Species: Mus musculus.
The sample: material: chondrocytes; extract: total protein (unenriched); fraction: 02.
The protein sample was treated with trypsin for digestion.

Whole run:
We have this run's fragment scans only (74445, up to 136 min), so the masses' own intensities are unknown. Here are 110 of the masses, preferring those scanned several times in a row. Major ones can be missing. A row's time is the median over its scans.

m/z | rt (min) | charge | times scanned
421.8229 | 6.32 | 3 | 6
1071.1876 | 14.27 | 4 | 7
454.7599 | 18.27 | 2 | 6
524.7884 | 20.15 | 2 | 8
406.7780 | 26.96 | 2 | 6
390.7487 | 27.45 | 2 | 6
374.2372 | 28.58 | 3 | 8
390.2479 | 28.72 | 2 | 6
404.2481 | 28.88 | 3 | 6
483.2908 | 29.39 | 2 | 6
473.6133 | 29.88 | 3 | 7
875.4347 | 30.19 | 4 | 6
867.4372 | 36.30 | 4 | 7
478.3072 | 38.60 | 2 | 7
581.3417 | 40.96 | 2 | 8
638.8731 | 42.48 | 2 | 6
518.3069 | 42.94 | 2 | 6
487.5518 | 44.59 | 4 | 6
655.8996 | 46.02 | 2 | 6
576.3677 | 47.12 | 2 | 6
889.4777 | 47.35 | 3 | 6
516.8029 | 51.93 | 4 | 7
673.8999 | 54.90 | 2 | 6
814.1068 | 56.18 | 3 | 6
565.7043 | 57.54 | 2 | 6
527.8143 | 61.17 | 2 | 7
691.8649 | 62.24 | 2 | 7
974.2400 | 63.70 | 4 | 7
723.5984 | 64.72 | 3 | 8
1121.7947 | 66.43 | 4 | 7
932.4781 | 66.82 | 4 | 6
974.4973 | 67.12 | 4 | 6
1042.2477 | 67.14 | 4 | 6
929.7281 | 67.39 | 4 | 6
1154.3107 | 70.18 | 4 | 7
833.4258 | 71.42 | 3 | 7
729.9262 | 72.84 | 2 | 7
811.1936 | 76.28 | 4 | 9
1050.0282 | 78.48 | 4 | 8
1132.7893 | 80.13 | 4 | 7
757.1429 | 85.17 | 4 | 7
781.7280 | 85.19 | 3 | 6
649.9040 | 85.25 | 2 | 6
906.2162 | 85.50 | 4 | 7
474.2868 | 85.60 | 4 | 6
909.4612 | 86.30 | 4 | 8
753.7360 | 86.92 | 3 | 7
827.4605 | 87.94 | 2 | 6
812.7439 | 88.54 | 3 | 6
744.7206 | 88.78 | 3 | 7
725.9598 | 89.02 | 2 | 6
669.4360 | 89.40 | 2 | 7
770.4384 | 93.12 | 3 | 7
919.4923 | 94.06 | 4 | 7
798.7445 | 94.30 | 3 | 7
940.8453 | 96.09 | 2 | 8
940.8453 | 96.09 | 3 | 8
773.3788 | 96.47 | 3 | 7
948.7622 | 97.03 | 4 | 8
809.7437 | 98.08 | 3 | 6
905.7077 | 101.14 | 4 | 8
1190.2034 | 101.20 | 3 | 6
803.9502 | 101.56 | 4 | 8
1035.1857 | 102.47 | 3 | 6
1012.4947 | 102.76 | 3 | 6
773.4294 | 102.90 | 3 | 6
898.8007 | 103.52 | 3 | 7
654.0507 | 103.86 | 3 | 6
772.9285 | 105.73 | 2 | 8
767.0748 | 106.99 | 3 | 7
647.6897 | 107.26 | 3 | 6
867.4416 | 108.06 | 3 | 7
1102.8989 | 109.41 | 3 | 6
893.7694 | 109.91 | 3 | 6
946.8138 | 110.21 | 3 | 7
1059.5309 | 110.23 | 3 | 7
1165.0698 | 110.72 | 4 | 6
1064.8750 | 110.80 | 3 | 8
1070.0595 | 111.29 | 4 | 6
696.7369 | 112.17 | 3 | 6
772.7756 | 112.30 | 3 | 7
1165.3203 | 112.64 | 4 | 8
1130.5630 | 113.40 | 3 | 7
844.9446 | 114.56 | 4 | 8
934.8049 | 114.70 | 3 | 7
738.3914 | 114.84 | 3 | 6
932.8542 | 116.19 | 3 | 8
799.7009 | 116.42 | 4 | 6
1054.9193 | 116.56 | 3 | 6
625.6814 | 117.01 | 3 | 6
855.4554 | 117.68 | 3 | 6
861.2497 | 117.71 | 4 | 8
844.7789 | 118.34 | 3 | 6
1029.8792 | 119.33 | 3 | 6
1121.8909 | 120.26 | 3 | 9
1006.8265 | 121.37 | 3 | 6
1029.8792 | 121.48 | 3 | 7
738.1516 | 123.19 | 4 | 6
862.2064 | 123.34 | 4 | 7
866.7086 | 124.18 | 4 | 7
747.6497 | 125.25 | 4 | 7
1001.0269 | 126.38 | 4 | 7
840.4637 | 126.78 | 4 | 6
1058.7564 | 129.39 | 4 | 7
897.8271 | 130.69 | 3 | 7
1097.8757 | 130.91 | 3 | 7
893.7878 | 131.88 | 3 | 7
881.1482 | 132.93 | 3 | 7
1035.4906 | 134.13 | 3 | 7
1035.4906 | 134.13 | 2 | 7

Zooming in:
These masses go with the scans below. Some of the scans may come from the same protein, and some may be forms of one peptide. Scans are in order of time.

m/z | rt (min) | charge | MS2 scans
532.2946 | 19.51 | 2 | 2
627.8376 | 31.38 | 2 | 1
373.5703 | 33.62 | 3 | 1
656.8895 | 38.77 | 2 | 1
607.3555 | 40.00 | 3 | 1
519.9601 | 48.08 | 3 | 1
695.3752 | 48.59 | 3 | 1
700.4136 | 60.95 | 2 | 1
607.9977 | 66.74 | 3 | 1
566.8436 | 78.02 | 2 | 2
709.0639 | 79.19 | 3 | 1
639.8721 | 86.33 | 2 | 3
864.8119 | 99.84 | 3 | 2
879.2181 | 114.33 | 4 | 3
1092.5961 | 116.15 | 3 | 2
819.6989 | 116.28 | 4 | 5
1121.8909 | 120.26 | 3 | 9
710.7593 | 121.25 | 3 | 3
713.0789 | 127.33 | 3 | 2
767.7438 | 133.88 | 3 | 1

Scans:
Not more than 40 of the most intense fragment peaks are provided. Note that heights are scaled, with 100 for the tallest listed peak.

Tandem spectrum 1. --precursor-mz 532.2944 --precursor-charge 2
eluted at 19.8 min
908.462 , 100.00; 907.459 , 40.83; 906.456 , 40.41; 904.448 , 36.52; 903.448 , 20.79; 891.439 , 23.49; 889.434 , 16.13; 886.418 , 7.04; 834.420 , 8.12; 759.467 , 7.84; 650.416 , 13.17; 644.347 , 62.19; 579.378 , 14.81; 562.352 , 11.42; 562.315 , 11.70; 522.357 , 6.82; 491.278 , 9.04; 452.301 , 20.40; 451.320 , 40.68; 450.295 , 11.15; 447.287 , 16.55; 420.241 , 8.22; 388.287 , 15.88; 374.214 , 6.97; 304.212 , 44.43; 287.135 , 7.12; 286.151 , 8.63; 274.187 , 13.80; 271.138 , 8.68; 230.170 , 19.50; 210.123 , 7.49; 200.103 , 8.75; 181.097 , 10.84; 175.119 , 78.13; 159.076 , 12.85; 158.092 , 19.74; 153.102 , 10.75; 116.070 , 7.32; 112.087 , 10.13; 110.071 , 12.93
Call: (+304.21)-DAAQAGAR, probability 0.98
Source protein: Prolyl 3-hydroxylase 3 (P3h3, Q8CG70)
Peak labels: immonium R-NH3 112.087; y1-NH3+ 158.092; y1+ 175.119; internal AGA 200.103; internal AAQ 271.138; y3-NH3+ 286.151; y4+ 374.214; b1+ 420.241; b2+ 491.278; b3+ 562.315; y7+ 644.347

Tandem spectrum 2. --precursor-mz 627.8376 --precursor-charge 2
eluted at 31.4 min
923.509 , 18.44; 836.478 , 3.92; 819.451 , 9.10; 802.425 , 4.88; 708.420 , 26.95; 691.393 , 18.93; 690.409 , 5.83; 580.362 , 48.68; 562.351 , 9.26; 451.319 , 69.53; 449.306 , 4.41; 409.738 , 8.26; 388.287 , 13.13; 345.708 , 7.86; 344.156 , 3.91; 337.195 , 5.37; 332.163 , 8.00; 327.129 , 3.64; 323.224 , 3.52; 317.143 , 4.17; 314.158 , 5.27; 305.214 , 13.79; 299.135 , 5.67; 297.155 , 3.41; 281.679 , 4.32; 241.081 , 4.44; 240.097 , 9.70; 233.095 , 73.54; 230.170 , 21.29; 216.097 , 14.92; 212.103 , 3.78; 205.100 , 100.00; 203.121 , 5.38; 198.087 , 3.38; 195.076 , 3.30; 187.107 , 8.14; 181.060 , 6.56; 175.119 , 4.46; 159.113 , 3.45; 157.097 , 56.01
Call: TMVSQQEK(+304.21), probability 0.99
Source protein: ATP-binding cassette sub-family D member 3 (Abcd3, P55096)
Peak labels: internal VS-CO 159.113; internal VS 187.107; internal SQ-H2O 198.087; a2+ 205.100; internal SQ 216.097; b2+ 233.095; whole tag 305.214; b3+ 332.163; internal SQQ 344.156; y4-H2O++ 409.738; y1+ 451.319; y2-H2O+ 562.351; y2+ 580.362; y3-H2O+ 690.409; y3-NH3+ 691.393; y3+ 708.420; y4-NH3+ 819.451; y4+ 836.478; y5+ 923.509

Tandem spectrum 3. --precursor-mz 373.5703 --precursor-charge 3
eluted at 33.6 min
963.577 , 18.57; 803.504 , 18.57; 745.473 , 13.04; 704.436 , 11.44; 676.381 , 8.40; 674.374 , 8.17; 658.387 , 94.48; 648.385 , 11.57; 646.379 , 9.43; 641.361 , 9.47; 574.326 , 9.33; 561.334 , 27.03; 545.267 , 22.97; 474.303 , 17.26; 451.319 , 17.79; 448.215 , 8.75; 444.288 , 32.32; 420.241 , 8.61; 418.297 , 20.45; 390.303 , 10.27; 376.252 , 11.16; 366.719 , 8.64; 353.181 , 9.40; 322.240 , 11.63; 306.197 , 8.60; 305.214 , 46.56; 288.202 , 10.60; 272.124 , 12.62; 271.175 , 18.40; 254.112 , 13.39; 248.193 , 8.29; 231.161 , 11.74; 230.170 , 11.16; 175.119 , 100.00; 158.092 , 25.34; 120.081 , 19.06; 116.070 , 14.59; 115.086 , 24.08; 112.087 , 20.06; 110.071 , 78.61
Call: (+304.21)-RPSSVLR, probability 0.99
Source protein: Dedicator of cytokinesis protein 7 (Dock7, Q8R1A4)
Peak labels: immonium R-NH3 112.087; y1-NH3+ 158.092; y1+ 175.119; b1++ 231.161; internal PSS-H2O 254.112; y2-NH3+ 271.175; internal PSS 272.124; y2+ 288.202; whole tag 305.214; b4++ 366.719; y4+ 474.303; y5+ 561.334; y6-NH3+ 641.361; y6+ 658.387

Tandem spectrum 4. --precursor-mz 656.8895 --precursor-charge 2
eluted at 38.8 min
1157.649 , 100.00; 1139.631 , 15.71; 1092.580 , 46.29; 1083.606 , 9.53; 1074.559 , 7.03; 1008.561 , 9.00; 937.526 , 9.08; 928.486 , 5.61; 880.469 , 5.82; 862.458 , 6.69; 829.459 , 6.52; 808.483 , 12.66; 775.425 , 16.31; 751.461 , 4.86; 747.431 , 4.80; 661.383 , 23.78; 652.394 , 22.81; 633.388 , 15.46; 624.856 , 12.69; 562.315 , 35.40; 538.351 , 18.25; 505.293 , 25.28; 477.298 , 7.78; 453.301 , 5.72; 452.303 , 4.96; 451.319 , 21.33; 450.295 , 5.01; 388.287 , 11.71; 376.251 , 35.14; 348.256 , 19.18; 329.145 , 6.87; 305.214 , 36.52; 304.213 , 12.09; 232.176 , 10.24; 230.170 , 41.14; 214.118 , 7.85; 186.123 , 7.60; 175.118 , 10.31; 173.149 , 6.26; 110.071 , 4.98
Call: (+304.21)-AEGVNSK(+304.21), probability 0.99
Source protein: Translation initiation factor eIF2B subunit epsilon (Eif2b5, Q8CHW4)
Peak labels: whole tag 305.214; a1+ 348.256; b1+ 376.251; y1+ 451.319; a2+ 477.298; b2+ 505.293; y2+ 538.351; b3+ 562.315; a4+ 633.388; y3+ 652.394; b4+ 661.383; a5+ 747.431; y4+ 751.461; b5+ 775.425; y5+ 808.483; b6+ 862.458; y6+ 937.526

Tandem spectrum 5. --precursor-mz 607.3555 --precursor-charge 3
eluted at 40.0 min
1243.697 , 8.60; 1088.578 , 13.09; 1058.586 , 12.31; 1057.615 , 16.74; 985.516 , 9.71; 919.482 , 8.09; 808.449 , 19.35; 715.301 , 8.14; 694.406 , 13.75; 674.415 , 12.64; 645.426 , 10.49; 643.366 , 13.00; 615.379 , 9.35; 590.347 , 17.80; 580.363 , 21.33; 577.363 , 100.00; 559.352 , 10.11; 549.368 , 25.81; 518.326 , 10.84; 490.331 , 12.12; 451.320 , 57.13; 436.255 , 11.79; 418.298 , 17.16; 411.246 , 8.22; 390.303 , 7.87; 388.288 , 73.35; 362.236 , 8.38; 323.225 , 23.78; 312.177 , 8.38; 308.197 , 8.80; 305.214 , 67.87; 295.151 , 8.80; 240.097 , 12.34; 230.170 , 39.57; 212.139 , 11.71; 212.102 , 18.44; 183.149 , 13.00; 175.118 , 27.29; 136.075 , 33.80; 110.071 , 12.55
Call: SGK(+304.21)PPLQNNEK(+304.21), probability 0.99
Source protein: ATP-binding cassette sub-family D member 3 (Abcd3, P55096)
Peak labels: whole tag 305.214; internal PPL 308.197; internal PPLQ 436.255; y1+ 451.320; a3+ 549.368; b3-H2O+ 559.352; b3+ 577.363; y2+ 580.363; b4+ 674.415; y3+ 694.406; y4+ 808.449; y5-NH3+ 919.482; y8+ 1243.697

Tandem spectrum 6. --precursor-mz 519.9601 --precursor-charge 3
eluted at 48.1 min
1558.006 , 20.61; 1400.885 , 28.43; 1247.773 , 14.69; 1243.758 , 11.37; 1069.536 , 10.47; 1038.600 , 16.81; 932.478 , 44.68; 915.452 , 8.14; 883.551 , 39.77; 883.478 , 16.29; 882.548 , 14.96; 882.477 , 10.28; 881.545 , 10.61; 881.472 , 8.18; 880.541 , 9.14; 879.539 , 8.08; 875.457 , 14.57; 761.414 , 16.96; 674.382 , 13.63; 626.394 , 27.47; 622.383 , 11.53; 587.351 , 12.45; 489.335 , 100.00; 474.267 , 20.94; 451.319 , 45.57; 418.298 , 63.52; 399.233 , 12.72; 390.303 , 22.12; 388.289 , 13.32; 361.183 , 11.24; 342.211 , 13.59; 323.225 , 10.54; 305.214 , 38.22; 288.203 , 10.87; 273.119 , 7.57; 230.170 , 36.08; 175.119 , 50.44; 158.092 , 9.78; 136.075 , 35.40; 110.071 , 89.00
Call: (+304.21)-IAHGNSSIIADR, probability 0.99
Source protein: C-1-tetrahydrofolate synthase, cytoplasmic (Mthfd1, Q922D8)
Peak labels: immonium H 110.071; y1-NH3+ 158.092; y1+ 175.119; y2-NH3+ 273.119; whole tag 305.214; b4++ 342.211; y3+ 361.183; a1+ 390.303; b5++ 399.233; b1+ 418.298; y4+ 474.267; b2+ 489.335; y5+ 587.351; b3+ 626.394; y6+ 674.382; y7+ 761.414; y8+ 875.457; y9-NH3+ 915.452; y9+ 932.478; y10+ 1069.536

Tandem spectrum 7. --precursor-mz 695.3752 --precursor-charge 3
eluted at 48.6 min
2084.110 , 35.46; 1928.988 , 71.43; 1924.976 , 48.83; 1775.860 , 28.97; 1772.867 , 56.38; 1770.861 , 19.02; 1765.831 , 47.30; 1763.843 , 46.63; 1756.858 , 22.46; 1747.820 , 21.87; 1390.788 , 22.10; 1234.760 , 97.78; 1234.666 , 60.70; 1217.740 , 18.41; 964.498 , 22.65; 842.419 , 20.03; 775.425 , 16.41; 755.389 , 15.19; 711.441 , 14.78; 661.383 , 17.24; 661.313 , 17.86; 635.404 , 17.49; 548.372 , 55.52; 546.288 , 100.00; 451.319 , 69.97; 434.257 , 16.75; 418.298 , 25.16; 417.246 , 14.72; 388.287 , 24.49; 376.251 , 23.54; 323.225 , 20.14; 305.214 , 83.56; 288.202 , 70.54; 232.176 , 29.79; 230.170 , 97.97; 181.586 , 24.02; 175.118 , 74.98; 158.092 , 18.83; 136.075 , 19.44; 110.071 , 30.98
Compared with scan 4, the neutral mass is about 771.34 Da heavier. Shared peaks include that scan's b1+, b4+ and b5+.
Call: (+304.21)-AEGVNSK(+304.21)EDEELR, probability 0.99
Source protein: Translation initiation factor eIF2B subunit epsilon (Eif2b5, Q8CHW4)
Peak labels: y1-NH3+ 158.092; y1+ 175.118; y2+ 288.202; whole tag 305.214; b1+ 376.251; y3+ 417.246; y4+ 546.288; y5+ 661.313; b4+ 661.383; b5+ 775.425; prec+ 2084.110

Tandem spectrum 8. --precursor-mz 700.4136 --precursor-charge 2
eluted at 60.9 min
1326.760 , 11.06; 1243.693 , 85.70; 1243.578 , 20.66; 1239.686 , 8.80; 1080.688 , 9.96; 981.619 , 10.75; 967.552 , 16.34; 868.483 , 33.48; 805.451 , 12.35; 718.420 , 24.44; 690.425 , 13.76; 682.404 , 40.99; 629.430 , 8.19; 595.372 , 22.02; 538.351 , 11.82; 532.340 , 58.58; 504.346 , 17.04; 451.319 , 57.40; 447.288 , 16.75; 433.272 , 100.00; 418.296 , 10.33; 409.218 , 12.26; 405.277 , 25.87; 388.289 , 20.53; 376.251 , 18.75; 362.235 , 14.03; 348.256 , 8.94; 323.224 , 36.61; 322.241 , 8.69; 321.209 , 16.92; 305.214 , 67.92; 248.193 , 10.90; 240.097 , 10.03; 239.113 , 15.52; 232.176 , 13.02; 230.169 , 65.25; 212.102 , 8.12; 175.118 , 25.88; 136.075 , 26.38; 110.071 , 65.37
Call: (+304.21)-QVWSGSK(+304.21), probability 0.99
Source protein: Protein OS-9 (Os9, Q8K2C7)
Peak labels: whole tag 305.214; a1+ 405.277; b1+ 433.272; y1+ 451.319; a2+ 504.346; b2+ 532.340; y2+ 538.351; y3+ 595.372; y4+ 682.404; a3+ 690.425; b3+ 718.420; b4+ 805.451; y5+ 868.483; y6+ 967.552

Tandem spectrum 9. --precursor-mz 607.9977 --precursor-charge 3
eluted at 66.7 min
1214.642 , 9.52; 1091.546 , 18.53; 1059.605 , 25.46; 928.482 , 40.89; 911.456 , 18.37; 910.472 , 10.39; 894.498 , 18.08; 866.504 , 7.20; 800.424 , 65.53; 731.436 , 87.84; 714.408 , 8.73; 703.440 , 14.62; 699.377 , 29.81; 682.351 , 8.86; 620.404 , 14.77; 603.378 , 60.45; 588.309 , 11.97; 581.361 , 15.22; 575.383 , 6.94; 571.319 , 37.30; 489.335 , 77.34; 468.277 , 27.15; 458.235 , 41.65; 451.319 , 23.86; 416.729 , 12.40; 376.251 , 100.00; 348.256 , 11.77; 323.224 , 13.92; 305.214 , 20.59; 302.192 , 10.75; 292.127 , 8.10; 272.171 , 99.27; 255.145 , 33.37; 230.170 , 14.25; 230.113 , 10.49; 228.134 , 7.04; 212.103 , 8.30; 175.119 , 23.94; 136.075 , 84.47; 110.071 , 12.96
Call: (+304.21)-ALNQYQTQLGEPR, probability 0.99
Source protein: Prolyl 3-hydroxylase 3 (P3h3, Q8CG70)
Peak labels: immonium Y 136.075; y1+ 175.119; internal QT-H2O 212.103; internal LN 228.134; internal QT 230.113; y2-NH3+ 255.145; y2+ 272.171; internal QY 292.127; whole tag 305.214; a1+ 348.256; b1+ 376.251; y4+ 458.235; b2+ 489.335; y5+ 571.319; a3+ 575.383; b3+ 603.378; y6-NH3+ 682.351; y6+ 699.377; a4+ 703.440; b4-NH3+ 714.408; b4+ 731.436; y7+ 800.424; a5+ 866.504; b5+ 894.498; y8-H2O+ 910.472; y8-NH3+ 911.456; y8+ 928.482; y9+ 1091.546

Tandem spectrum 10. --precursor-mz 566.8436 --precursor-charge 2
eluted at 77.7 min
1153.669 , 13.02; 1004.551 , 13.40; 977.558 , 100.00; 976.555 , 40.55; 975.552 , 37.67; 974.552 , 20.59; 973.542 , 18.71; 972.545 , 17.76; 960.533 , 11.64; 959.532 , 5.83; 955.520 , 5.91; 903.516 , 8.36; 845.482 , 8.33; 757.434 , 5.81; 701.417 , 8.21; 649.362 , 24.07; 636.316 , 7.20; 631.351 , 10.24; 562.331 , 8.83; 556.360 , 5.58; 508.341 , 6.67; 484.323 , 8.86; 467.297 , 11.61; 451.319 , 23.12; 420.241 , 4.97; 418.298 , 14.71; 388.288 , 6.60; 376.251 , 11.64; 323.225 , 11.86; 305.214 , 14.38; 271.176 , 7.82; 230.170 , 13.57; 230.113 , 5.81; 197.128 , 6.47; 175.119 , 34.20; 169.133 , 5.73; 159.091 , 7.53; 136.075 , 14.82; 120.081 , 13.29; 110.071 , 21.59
Call: (+304.21)-AWSPVLR, probability 0.99
Source protein: Translation initiation factor eIF2B subunit epsilon (Eif2b5, Q8CHW4)
Peak labels: immonium W 159.091; y1+ 175.119; y2-NH3+ 271.176; whole tag 305.214; b1+ 376.251; y4-NH3+ 467.297; y4+ 484.323; b2+ 562.331; b3-H2O+ 631.351; b3+ 649.362; y6+ 757.434; b5+ 845.482

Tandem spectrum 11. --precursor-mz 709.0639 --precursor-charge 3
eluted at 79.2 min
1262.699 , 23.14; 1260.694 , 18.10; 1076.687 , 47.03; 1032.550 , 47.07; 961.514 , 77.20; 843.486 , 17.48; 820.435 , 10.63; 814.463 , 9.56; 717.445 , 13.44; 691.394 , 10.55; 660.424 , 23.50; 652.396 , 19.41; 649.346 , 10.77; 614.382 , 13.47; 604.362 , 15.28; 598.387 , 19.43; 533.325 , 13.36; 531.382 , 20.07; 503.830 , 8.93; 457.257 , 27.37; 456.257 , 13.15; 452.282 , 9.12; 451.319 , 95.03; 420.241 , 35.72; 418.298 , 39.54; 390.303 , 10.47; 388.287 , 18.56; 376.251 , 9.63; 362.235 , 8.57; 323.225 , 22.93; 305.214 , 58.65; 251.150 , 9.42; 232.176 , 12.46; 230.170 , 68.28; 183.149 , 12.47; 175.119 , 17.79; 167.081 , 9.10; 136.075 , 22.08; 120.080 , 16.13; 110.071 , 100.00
Call: (+304.21)-LLEGEDAHLTQYK(+304.21), probability 0.99
Source protein: Keratin, type I cytoskeletal 17 (Krt17, Q9QWL7) (or a close relative), a common contaminant
Peak labels: immonium H 110.071; immonium Y 136.075; internal HL 251.150; whole tag 305.214; a1+ 390.303; b1+ 418.298; y1+ 451.319; b2+ 531.382; y2+ 614.382; b3+ 660.424; b4+ 717.445; y4+ 843.486; b6+ 961.514; b7+ 1032.550

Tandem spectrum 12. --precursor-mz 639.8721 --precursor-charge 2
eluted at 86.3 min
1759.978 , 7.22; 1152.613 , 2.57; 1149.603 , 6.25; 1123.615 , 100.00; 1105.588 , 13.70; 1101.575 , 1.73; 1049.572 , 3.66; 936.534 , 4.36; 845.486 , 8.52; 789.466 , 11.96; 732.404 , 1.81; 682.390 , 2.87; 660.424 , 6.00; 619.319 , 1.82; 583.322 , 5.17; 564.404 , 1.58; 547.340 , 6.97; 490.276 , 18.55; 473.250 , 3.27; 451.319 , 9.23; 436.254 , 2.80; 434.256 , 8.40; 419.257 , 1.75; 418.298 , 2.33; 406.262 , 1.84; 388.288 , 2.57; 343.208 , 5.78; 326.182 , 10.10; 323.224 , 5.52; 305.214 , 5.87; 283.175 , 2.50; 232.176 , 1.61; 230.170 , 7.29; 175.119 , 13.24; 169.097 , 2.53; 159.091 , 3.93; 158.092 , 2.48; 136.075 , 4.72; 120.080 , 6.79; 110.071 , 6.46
Call: (+304.21)-EILEFPAR, probability 0.99
Source protein: Dedicator of cytokinesis protein 7 (Dock7, Q8R1A4) (or a close relative)
Peak labels: immonium F 120.080; y1-NH3+ 158.092; y1+ 175.119; whole tag 305.214; y3-NH3+ 326.182; y3+ 343.208; a1+ 406.262; b1+ 434.256; y4-NH3+ 473.250; y4+ 490.276; b2+ 547.340; y5+ 619.319; b3+ 660.424; y6+ 732.404; b4+ 789.466; y7+ 845.486; b5+ 936.534

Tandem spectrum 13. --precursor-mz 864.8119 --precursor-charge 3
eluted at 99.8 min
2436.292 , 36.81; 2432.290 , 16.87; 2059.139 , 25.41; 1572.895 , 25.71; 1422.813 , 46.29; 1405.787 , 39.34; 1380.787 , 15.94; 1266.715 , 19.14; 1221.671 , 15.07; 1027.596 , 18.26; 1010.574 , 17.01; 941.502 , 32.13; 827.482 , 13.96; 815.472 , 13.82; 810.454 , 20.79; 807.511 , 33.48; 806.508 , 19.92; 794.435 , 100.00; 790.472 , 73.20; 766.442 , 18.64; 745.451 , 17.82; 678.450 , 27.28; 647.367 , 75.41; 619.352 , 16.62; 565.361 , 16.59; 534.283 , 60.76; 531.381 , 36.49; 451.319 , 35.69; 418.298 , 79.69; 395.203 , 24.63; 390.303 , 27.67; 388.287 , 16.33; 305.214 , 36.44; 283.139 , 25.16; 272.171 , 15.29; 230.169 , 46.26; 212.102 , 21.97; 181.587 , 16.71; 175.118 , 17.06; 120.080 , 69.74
Call: (+304.21)-GGDLFFTQPNALTVTAQVRPR, probability 0.90
Source protein: Prolyl 3-hydroxylase 3 (P3h3, Q8CG70)
Peak labels: immonium F 120.080; y1+ 175.118; internal PN 212.102; y2+ 272.171; internal PNA 283.139; whole tag 305.214; b3+ 534.283; b4+ 647.367; a5+ 766.442; b5+ 794.435; y7-NH3+ 810.454; y7+ 827.482; b6+ 941.502; y9-NH3+ 1010.574; y9+ 1027.596; y13-NH3+ 1405.787; y13+ 1422.813; y18+ 2059.139

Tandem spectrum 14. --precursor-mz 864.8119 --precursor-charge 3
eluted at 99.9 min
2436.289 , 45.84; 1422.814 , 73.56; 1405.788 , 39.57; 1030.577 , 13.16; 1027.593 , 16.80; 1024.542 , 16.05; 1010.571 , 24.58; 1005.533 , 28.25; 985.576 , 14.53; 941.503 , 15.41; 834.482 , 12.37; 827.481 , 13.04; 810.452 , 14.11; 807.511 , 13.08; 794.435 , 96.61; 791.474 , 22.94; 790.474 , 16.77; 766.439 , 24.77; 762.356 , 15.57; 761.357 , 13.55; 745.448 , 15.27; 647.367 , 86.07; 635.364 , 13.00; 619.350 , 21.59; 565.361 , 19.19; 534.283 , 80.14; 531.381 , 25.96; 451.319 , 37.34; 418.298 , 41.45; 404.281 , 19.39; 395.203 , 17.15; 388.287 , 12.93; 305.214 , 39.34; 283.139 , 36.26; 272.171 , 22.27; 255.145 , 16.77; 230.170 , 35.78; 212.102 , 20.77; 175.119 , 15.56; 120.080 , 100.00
The same precursor as scan 13 and at about the same time. The peaks in common include scan 13's b4+, b5+, b6+, y1+, y2+, y7+, y9+ and y13+.
Call: (+304.21)-GGDLFFTQPNALTVTAQVRPR, probability 0.90
Source protein: Prolyl 3-hydroxylase 3 (P3h3, Q8CG70)
Peak labels: immonium F 120.080; y1+ 175.119; internal PN 212.102; y2-NH3+ 255.145; y2+ 272.171; internal PNA 283.139; whole tag 305.214; b3+ 534.283; b4+ 647.367; a5+ 766.439; b5+ 794.435; y7-NH3+ 810.452; y7+ 827.481; b6+ 941.503; y9-NH3+ 1010.571; b7-H2O+ 1024.542; y9+ 1027.593; y13-NH3+ 1405.788; y13+ 1422.814

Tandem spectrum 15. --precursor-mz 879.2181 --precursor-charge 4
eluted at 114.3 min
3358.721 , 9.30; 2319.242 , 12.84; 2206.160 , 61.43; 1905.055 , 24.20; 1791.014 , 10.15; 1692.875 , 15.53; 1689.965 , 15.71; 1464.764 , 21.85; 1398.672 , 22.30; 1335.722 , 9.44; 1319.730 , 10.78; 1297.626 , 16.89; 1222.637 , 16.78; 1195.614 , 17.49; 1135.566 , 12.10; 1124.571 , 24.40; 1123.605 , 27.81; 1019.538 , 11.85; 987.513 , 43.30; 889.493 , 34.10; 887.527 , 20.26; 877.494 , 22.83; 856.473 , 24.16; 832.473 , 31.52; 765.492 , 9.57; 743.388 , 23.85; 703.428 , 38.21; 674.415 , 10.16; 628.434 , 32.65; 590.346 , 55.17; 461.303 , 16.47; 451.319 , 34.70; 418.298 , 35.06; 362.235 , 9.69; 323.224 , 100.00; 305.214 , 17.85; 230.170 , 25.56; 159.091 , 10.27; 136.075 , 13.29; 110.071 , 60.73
Call: unidentified
Part of the spectrum fits: (+304.21)-IPIHNEDITYDELVLMMQR (3+, m/z 878.79): b3+ 628.434; b4+ 765.492; y8+ 1019.538; b7+ 1123.605; y10+ 1297.626; y11+ 1398.672

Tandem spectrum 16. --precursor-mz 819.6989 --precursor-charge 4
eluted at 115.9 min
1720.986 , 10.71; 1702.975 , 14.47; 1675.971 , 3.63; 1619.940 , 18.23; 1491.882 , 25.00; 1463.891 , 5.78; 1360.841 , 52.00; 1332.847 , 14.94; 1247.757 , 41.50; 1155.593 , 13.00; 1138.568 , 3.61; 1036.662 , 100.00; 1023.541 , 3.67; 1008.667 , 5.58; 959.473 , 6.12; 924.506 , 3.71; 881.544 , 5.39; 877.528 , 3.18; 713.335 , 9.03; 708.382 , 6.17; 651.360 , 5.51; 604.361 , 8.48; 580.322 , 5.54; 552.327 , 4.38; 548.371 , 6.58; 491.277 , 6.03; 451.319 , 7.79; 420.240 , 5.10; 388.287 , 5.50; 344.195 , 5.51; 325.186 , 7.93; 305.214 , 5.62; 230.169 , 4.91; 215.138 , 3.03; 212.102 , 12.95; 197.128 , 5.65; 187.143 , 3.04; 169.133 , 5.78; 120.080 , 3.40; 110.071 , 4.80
Call: (+304.21)-DAIK(+304.21)PNLMQTLEGTPVFVHAGPFAN, probability 0.99
Source protein: C-1-tetrahydrofolate synthase, cytoplasmic (Mthfd1, Q922D8) (or a close relative)
Peak labels: immonium H 110.071; immonium F 120.080; internal PV-CO 169.133; internal TL-CO 187.143; internal PV 197.128; internal PN 212.102; internal TL 215.138; whole tag 305.214; internal PNL 325.186; internal PVF 344.195; b1+ 420.240; b2+ 491.277; internal PVFVH 580.322; b3+ 604.361; internal PVFVHA 651.360; y7+ 713.335; y9+ 959.473; a4+ 1008.667; b4+ 1036.662; y11-NH3+ 1138.568; y11+ 1155.593; b6+ 1247.757; a7+ 1332.847; b7+ 1360.841; a8+ 1463.891; b8+ 1491.882; b9+ 1619.940; b10-H2O+ 1702.975; b10+ 1720.986

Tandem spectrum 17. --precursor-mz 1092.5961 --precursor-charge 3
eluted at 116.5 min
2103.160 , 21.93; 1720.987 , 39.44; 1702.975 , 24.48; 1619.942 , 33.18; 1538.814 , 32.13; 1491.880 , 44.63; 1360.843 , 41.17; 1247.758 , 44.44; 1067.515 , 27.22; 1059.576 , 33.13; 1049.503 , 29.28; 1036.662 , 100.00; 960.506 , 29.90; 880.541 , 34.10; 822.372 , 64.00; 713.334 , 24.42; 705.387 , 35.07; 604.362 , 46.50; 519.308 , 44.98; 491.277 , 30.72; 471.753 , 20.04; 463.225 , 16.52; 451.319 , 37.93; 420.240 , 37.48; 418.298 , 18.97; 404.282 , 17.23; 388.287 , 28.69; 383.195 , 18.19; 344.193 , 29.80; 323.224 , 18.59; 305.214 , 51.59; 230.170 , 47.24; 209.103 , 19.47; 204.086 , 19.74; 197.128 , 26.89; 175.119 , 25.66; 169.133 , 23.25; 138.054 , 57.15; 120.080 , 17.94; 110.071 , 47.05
The same neutral mass as scan 16, in a different charge state. Shared peaks include scan 16's b3+, b4+, b6+, b7+, b8+, b9+, b10+ and y7+.
Call: (+304.21)-DAIK(+304.21)PNLMQTLEGTPVFVHAGPFAN, probability 0.90
Source protein: C-1-tetrahydrofolate synthase, cytoplasmic (Mthfd1, Q922D8) (or a close relative)
Peak labels: immonium H 110.071; immonium F 120.080; internal PV-CO 169.133; internal PV 197.128; internal HA 209.103; whole tag 305.214; internal PVF 344.193; b1+ 420.240; b2+ 491.277; b3+ 604.362; y7+ 713.334; b4+ 1036.662; b6+ 1247.758; b7+ 1360.843; b8+ 1491.880; b9+ 1619.942; b10-H2O+ 1702.975; b10+ 1720.987; b14-H2O+ 2103.160

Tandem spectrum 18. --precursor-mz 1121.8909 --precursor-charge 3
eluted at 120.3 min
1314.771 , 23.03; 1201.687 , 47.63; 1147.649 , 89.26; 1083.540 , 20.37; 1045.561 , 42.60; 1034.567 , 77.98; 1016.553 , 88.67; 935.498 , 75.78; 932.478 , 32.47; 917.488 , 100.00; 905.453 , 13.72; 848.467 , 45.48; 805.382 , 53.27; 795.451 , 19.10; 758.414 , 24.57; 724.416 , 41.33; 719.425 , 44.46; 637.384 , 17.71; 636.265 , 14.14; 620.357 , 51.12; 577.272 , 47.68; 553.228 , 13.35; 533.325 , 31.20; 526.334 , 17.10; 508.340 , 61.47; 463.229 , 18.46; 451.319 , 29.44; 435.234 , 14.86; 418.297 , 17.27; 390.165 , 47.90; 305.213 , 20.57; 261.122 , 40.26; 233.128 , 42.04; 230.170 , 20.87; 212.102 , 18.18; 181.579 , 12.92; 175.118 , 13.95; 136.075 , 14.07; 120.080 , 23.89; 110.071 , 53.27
Call: (+304.21)-LDSVESVLPYEYTAFDFC(+57.02)QASEGK(+304.21), probability 0.99
Source protein: Transmembrane 9 superfamily member 2 (Tm9sf2, P58021)
Peak labels: immonium F 120.080; immonium Y 136.075; internal PY-CO 233.128; internal PY 261.122; whole tag 305.213; internal PYE 390.165; b1+ 418.297; y1+ 451.319; y2+ 508.340; b2+ 533.325; internal PYEY 553.228; b3+ 620.357; y3+ 637.384; b4+ 719.425; y4+ 724.416; y5+ 795.451; b5+ 848.467; b6-H2O+ 917.488; b6+ 935.498; b7-H2O+ 1016.553; b7+ 1034.567; y7+ 1083.540; b8+ 1147.649

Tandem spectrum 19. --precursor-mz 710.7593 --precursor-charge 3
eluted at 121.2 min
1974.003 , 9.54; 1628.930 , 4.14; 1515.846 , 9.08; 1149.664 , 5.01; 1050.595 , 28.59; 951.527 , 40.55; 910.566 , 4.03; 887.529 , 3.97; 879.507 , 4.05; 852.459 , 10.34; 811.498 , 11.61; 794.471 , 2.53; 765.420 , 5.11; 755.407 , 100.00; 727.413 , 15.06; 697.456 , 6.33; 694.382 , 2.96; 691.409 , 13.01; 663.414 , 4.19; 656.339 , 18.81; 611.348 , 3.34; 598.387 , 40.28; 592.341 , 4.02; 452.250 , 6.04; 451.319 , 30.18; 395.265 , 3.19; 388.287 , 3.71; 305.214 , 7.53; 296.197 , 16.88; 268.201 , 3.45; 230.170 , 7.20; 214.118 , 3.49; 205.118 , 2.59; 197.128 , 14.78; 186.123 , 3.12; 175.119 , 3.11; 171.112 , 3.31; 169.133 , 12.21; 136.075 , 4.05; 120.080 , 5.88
Call: (+304.21)-M(+15.99)FGVPVVVAVNVFK(+304.21), probability 0.99
Source protein: C-1-tetrahydrofolate synthase, cytoplasmic (Mthfd1, Q922D8)
Peak labels: immonium F 120.080; internal VP-CO 169.133; internal VA 171.112; internal VN-CO 186.123; internal VP 197.128; internal VN 214.118; internal VPV 296.197; whole tag 305.214; internal VPVV 395.265; y1+ 451.319; b1+ 452.250; b3-CH4SO+ 592.341; y2+ 598.387; b3+ 656.339; b4-CH4SO+ 691.409; y3+ 697.456; a4+ 727.413; b4+ 755.407; y4-NH3+ 794.471; y4+ 811.498; b5+ 852.459; b6-CH4SO+ 887.529; y5+ 910.566; b6+ 951.527; b7+ 1050.595; b8+ 1149.664; b12-NH3+ 1515.846

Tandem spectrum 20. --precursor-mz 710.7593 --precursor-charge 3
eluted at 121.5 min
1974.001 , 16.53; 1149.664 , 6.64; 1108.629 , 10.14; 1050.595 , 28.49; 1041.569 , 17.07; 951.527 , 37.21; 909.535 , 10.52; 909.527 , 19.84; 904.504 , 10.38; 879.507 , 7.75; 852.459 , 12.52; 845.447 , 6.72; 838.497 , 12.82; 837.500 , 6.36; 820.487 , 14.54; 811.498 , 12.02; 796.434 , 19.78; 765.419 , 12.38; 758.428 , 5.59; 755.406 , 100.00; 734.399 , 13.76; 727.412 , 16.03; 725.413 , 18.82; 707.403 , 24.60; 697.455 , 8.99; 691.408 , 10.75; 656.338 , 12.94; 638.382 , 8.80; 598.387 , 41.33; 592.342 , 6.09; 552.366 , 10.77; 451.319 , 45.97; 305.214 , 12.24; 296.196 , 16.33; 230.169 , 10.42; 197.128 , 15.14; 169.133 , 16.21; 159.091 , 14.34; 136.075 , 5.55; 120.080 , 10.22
Same precursor as scan 19 and at about the same time. Recurring here: that scan's b5+, b6+, b7+, b8+, y1+, y2+, y3+ and y4+.
Call: (+304.21)-M(+15.99)FGVPVVVAVNVFK(+304.21), probability 0.99
Source protein: C-1-tetrahydrofolate synthase, cytoplasmic (Mthfd1, Q922D8)
Peak labels: immonium F 120.080; internal VP-CO 169.133; internal VP 197.128; internal VPV 296.196; whole tag 305.214; y1+ 451.319; b3-CH4SO+ 592.342; y2+ 598.387; b3+ 656.338; b4-CH4SO+ 691.408; y3+ 697.455; a4+ 727.412; b4+ 755.406; y4+ 811.498; b5+ 852.459; b6+ 951.527; b7+ 1050.595; b8+ 1149.664

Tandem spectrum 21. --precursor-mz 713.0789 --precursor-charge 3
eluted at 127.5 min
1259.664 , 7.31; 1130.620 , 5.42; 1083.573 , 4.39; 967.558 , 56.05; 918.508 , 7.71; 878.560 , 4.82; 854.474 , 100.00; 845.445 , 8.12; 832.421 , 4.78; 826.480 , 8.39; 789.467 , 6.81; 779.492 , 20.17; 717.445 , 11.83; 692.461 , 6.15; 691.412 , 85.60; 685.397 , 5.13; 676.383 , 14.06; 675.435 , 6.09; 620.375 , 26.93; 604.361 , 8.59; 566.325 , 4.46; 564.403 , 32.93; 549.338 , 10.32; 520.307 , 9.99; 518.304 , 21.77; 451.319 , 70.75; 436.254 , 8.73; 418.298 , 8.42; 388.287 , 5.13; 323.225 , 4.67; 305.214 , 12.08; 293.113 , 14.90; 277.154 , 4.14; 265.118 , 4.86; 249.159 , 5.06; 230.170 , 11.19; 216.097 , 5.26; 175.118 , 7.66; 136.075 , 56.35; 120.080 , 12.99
Call: (+304.21)-MLAAYLYEVSQLK(+304.21), probability 0.99
Source protein: Cytosolic non-specific dipeptidase (Cndp2, Q9D1A2)
Peak labels: immonium Y 136.075; internal SQ 216.097; internal YL-CO 249.159; internal YE-CO 265.118; internal YL 277.154; internal YE 293.113; whole tag 305.214; b1+ 436.254; y1+ 451.319; b2+ 549.338; y2+ 564.403; b3+ 620.375; y3-NH3+ 675.435; b4+ 691.412; y3+ 692.461; y4+ 779.492; a5+ 826.480; b5+ 854.474; y5+ 878.560; b6+ 967.558; b7+ 1130.620; b8+ 1259.664

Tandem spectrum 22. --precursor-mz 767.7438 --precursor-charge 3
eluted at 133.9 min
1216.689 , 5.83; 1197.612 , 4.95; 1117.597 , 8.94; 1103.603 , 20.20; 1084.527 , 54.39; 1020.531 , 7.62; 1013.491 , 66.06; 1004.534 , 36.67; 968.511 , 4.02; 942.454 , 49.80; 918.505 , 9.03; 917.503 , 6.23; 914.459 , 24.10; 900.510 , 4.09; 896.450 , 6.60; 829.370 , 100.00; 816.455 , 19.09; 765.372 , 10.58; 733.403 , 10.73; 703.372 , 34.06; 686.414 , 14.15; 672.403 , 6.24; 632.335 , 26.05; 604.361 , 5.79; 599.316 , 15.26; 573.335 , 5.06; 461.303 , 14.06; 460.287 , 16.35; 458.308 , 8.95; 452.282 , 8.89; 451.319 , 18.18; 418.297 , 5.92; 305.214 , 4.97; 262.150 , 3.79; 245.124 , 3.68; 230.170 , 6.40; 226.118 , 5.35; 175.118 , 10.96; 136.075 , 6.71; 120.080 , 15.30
Call: (+304.21)-FM(+15.99)DDIAALVSTIAGDVVSR isolated at M+1, probability 0.99
Source protein: Dedicator of cytokinesis protein 7 (Dock7, Q8R1A4)
Peak labels: immonium F 120.080; y1+ 175.118; y2-NH3+ 245.124; y2+ 262.150; whole tag 305.214; b1+ 452.282; y4+ 460.287; b2+ 599.316; y6+ 632.335; y7+ 703.372; b4-CH4SO+ 765.372; y8+ 816.455; b4+ 829.370; a5+ 914.459; y9+ 917.503; y9+ isotope 918.505; b5+ 942.454; y10+ 1004.534; b6+ 1013.491; b7-CH4SO+ 1020.531; b7+ 1084.527; y11+ 1103.603; b8+ 1197.612; y12+ 1216.689

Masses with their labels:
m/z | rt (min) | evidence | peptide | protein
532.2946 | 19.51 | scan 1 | (+304.21)-DAAQAGAR | P3h3
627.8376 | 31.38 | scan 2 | TMVSQQEK(+304.21) | Abcd3
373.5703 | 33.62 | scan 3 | (+304.21)-RPSSVLR | Dock7
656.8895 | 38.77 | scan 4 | (+304.21)-AEGVNSK(+304.21) | Eif2b5
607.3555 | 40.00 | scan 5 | SGK(+304.21)PPLQNNEK(+304.21) | Abcd3
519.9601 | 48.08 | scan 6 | (+304.21)-IAHGNSSIIADR | Mthfd1
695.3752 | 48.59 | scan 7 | (+304.21)-AEGVNSK(+304.21)EDEELR | Eif2b5
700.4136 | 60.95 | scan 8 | (+304.21)-QVWSGSK(+304.21) | Os9
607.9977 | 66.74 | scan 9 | (+304.21)-ALNQYQTQLGEPR | P3h3
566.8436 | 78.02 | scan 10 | (+304.21)-AWSPVLR | Eif2b5
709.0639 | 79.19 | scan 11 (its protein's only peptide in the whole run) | (+304.21)-LLEGEDAHLTQYK(+304.21) | Krt17 (or a close relative), a contaminant (rests on one peptide)
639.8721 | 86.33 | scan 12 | (+304.21)-EILEFPAR | Dock7 (or a close relative)
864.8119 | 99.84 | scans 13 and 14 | (+304.21)-GGDLFFTQPNALTVTAQVRPR | P3h3
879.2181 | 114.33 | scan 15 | no label | -
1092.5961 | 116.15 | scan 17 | (+304.21)-DAIK(+304.21)PNLMQTLEGTPVFVHAGPFAN | Mthfd1 (or a close relative)
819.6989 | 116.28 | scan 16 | (+304.21)-DAIK(+304.21)PNLMQTLEGTPVFVHAGPFAN | Mthfd1 (or a close relative)
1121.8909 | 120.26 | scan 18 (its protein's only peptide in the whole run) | (+304.21)-LDSVESVLPYEYTAFDFC(+57.02)QASEGK(+304.21) | Tm9sf2 (rests on one peptide)
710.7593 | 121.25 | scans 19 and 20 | (+304.21)-M(+15.99)FGVPVVVAVNVFK(+304.21) | Mthfd1
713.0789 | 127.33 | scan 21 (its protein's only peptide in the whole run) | (+304.21)-MLAAYLYEVSQLK(+304.21) | Cndp2 (rests on one peptide)
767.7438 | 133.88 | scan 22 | (+304.21)-FM(+15.99)DDIAALVSTIAGDVVSR isolated at M+1 | Dock7

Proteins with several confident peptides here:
- Scans 1, 9, 13 and 14: 3 peptides of Prolyl 3-hydroxylase 3 (P3h3, Q8CG70). These scans cover residues 351-363, 483-490 and 617-637 of its 732 residues.
- Scans 2 and 5: 2 peptides of ATP-binding cassette sub-family D member 3 (Abcd3, P55096). These scans cover residues 40-50 and 409-416 of its 659 residues.
- Scans 3, 12 and 22: 3 peptides of Dedicator of cytokinesis protein 7 (Dock7, Q8R1A4). These scans cover residues 494-500, 544-551 and 1040-1058 of its 2130 residues. 1 of the peptides could also come from a close relative.
- Scans 4, 7 and 10: 3 peptides of Translation initiation factor eIF2B subunit epsilon (Eif2b5, Q8CHW4). These scans cover residues 495-507 and 623-629 of its 717 residues.
- Scans 6, 16, 17, 19 and 20: 3 peptides of C-1-tetrahydrofolate synthase, cytoplasmic (Mthfd1, Q922D8). These scans cover residues 617-653 and 747-760 of its 935 residues. 1 of the peptides could also come from a close relative.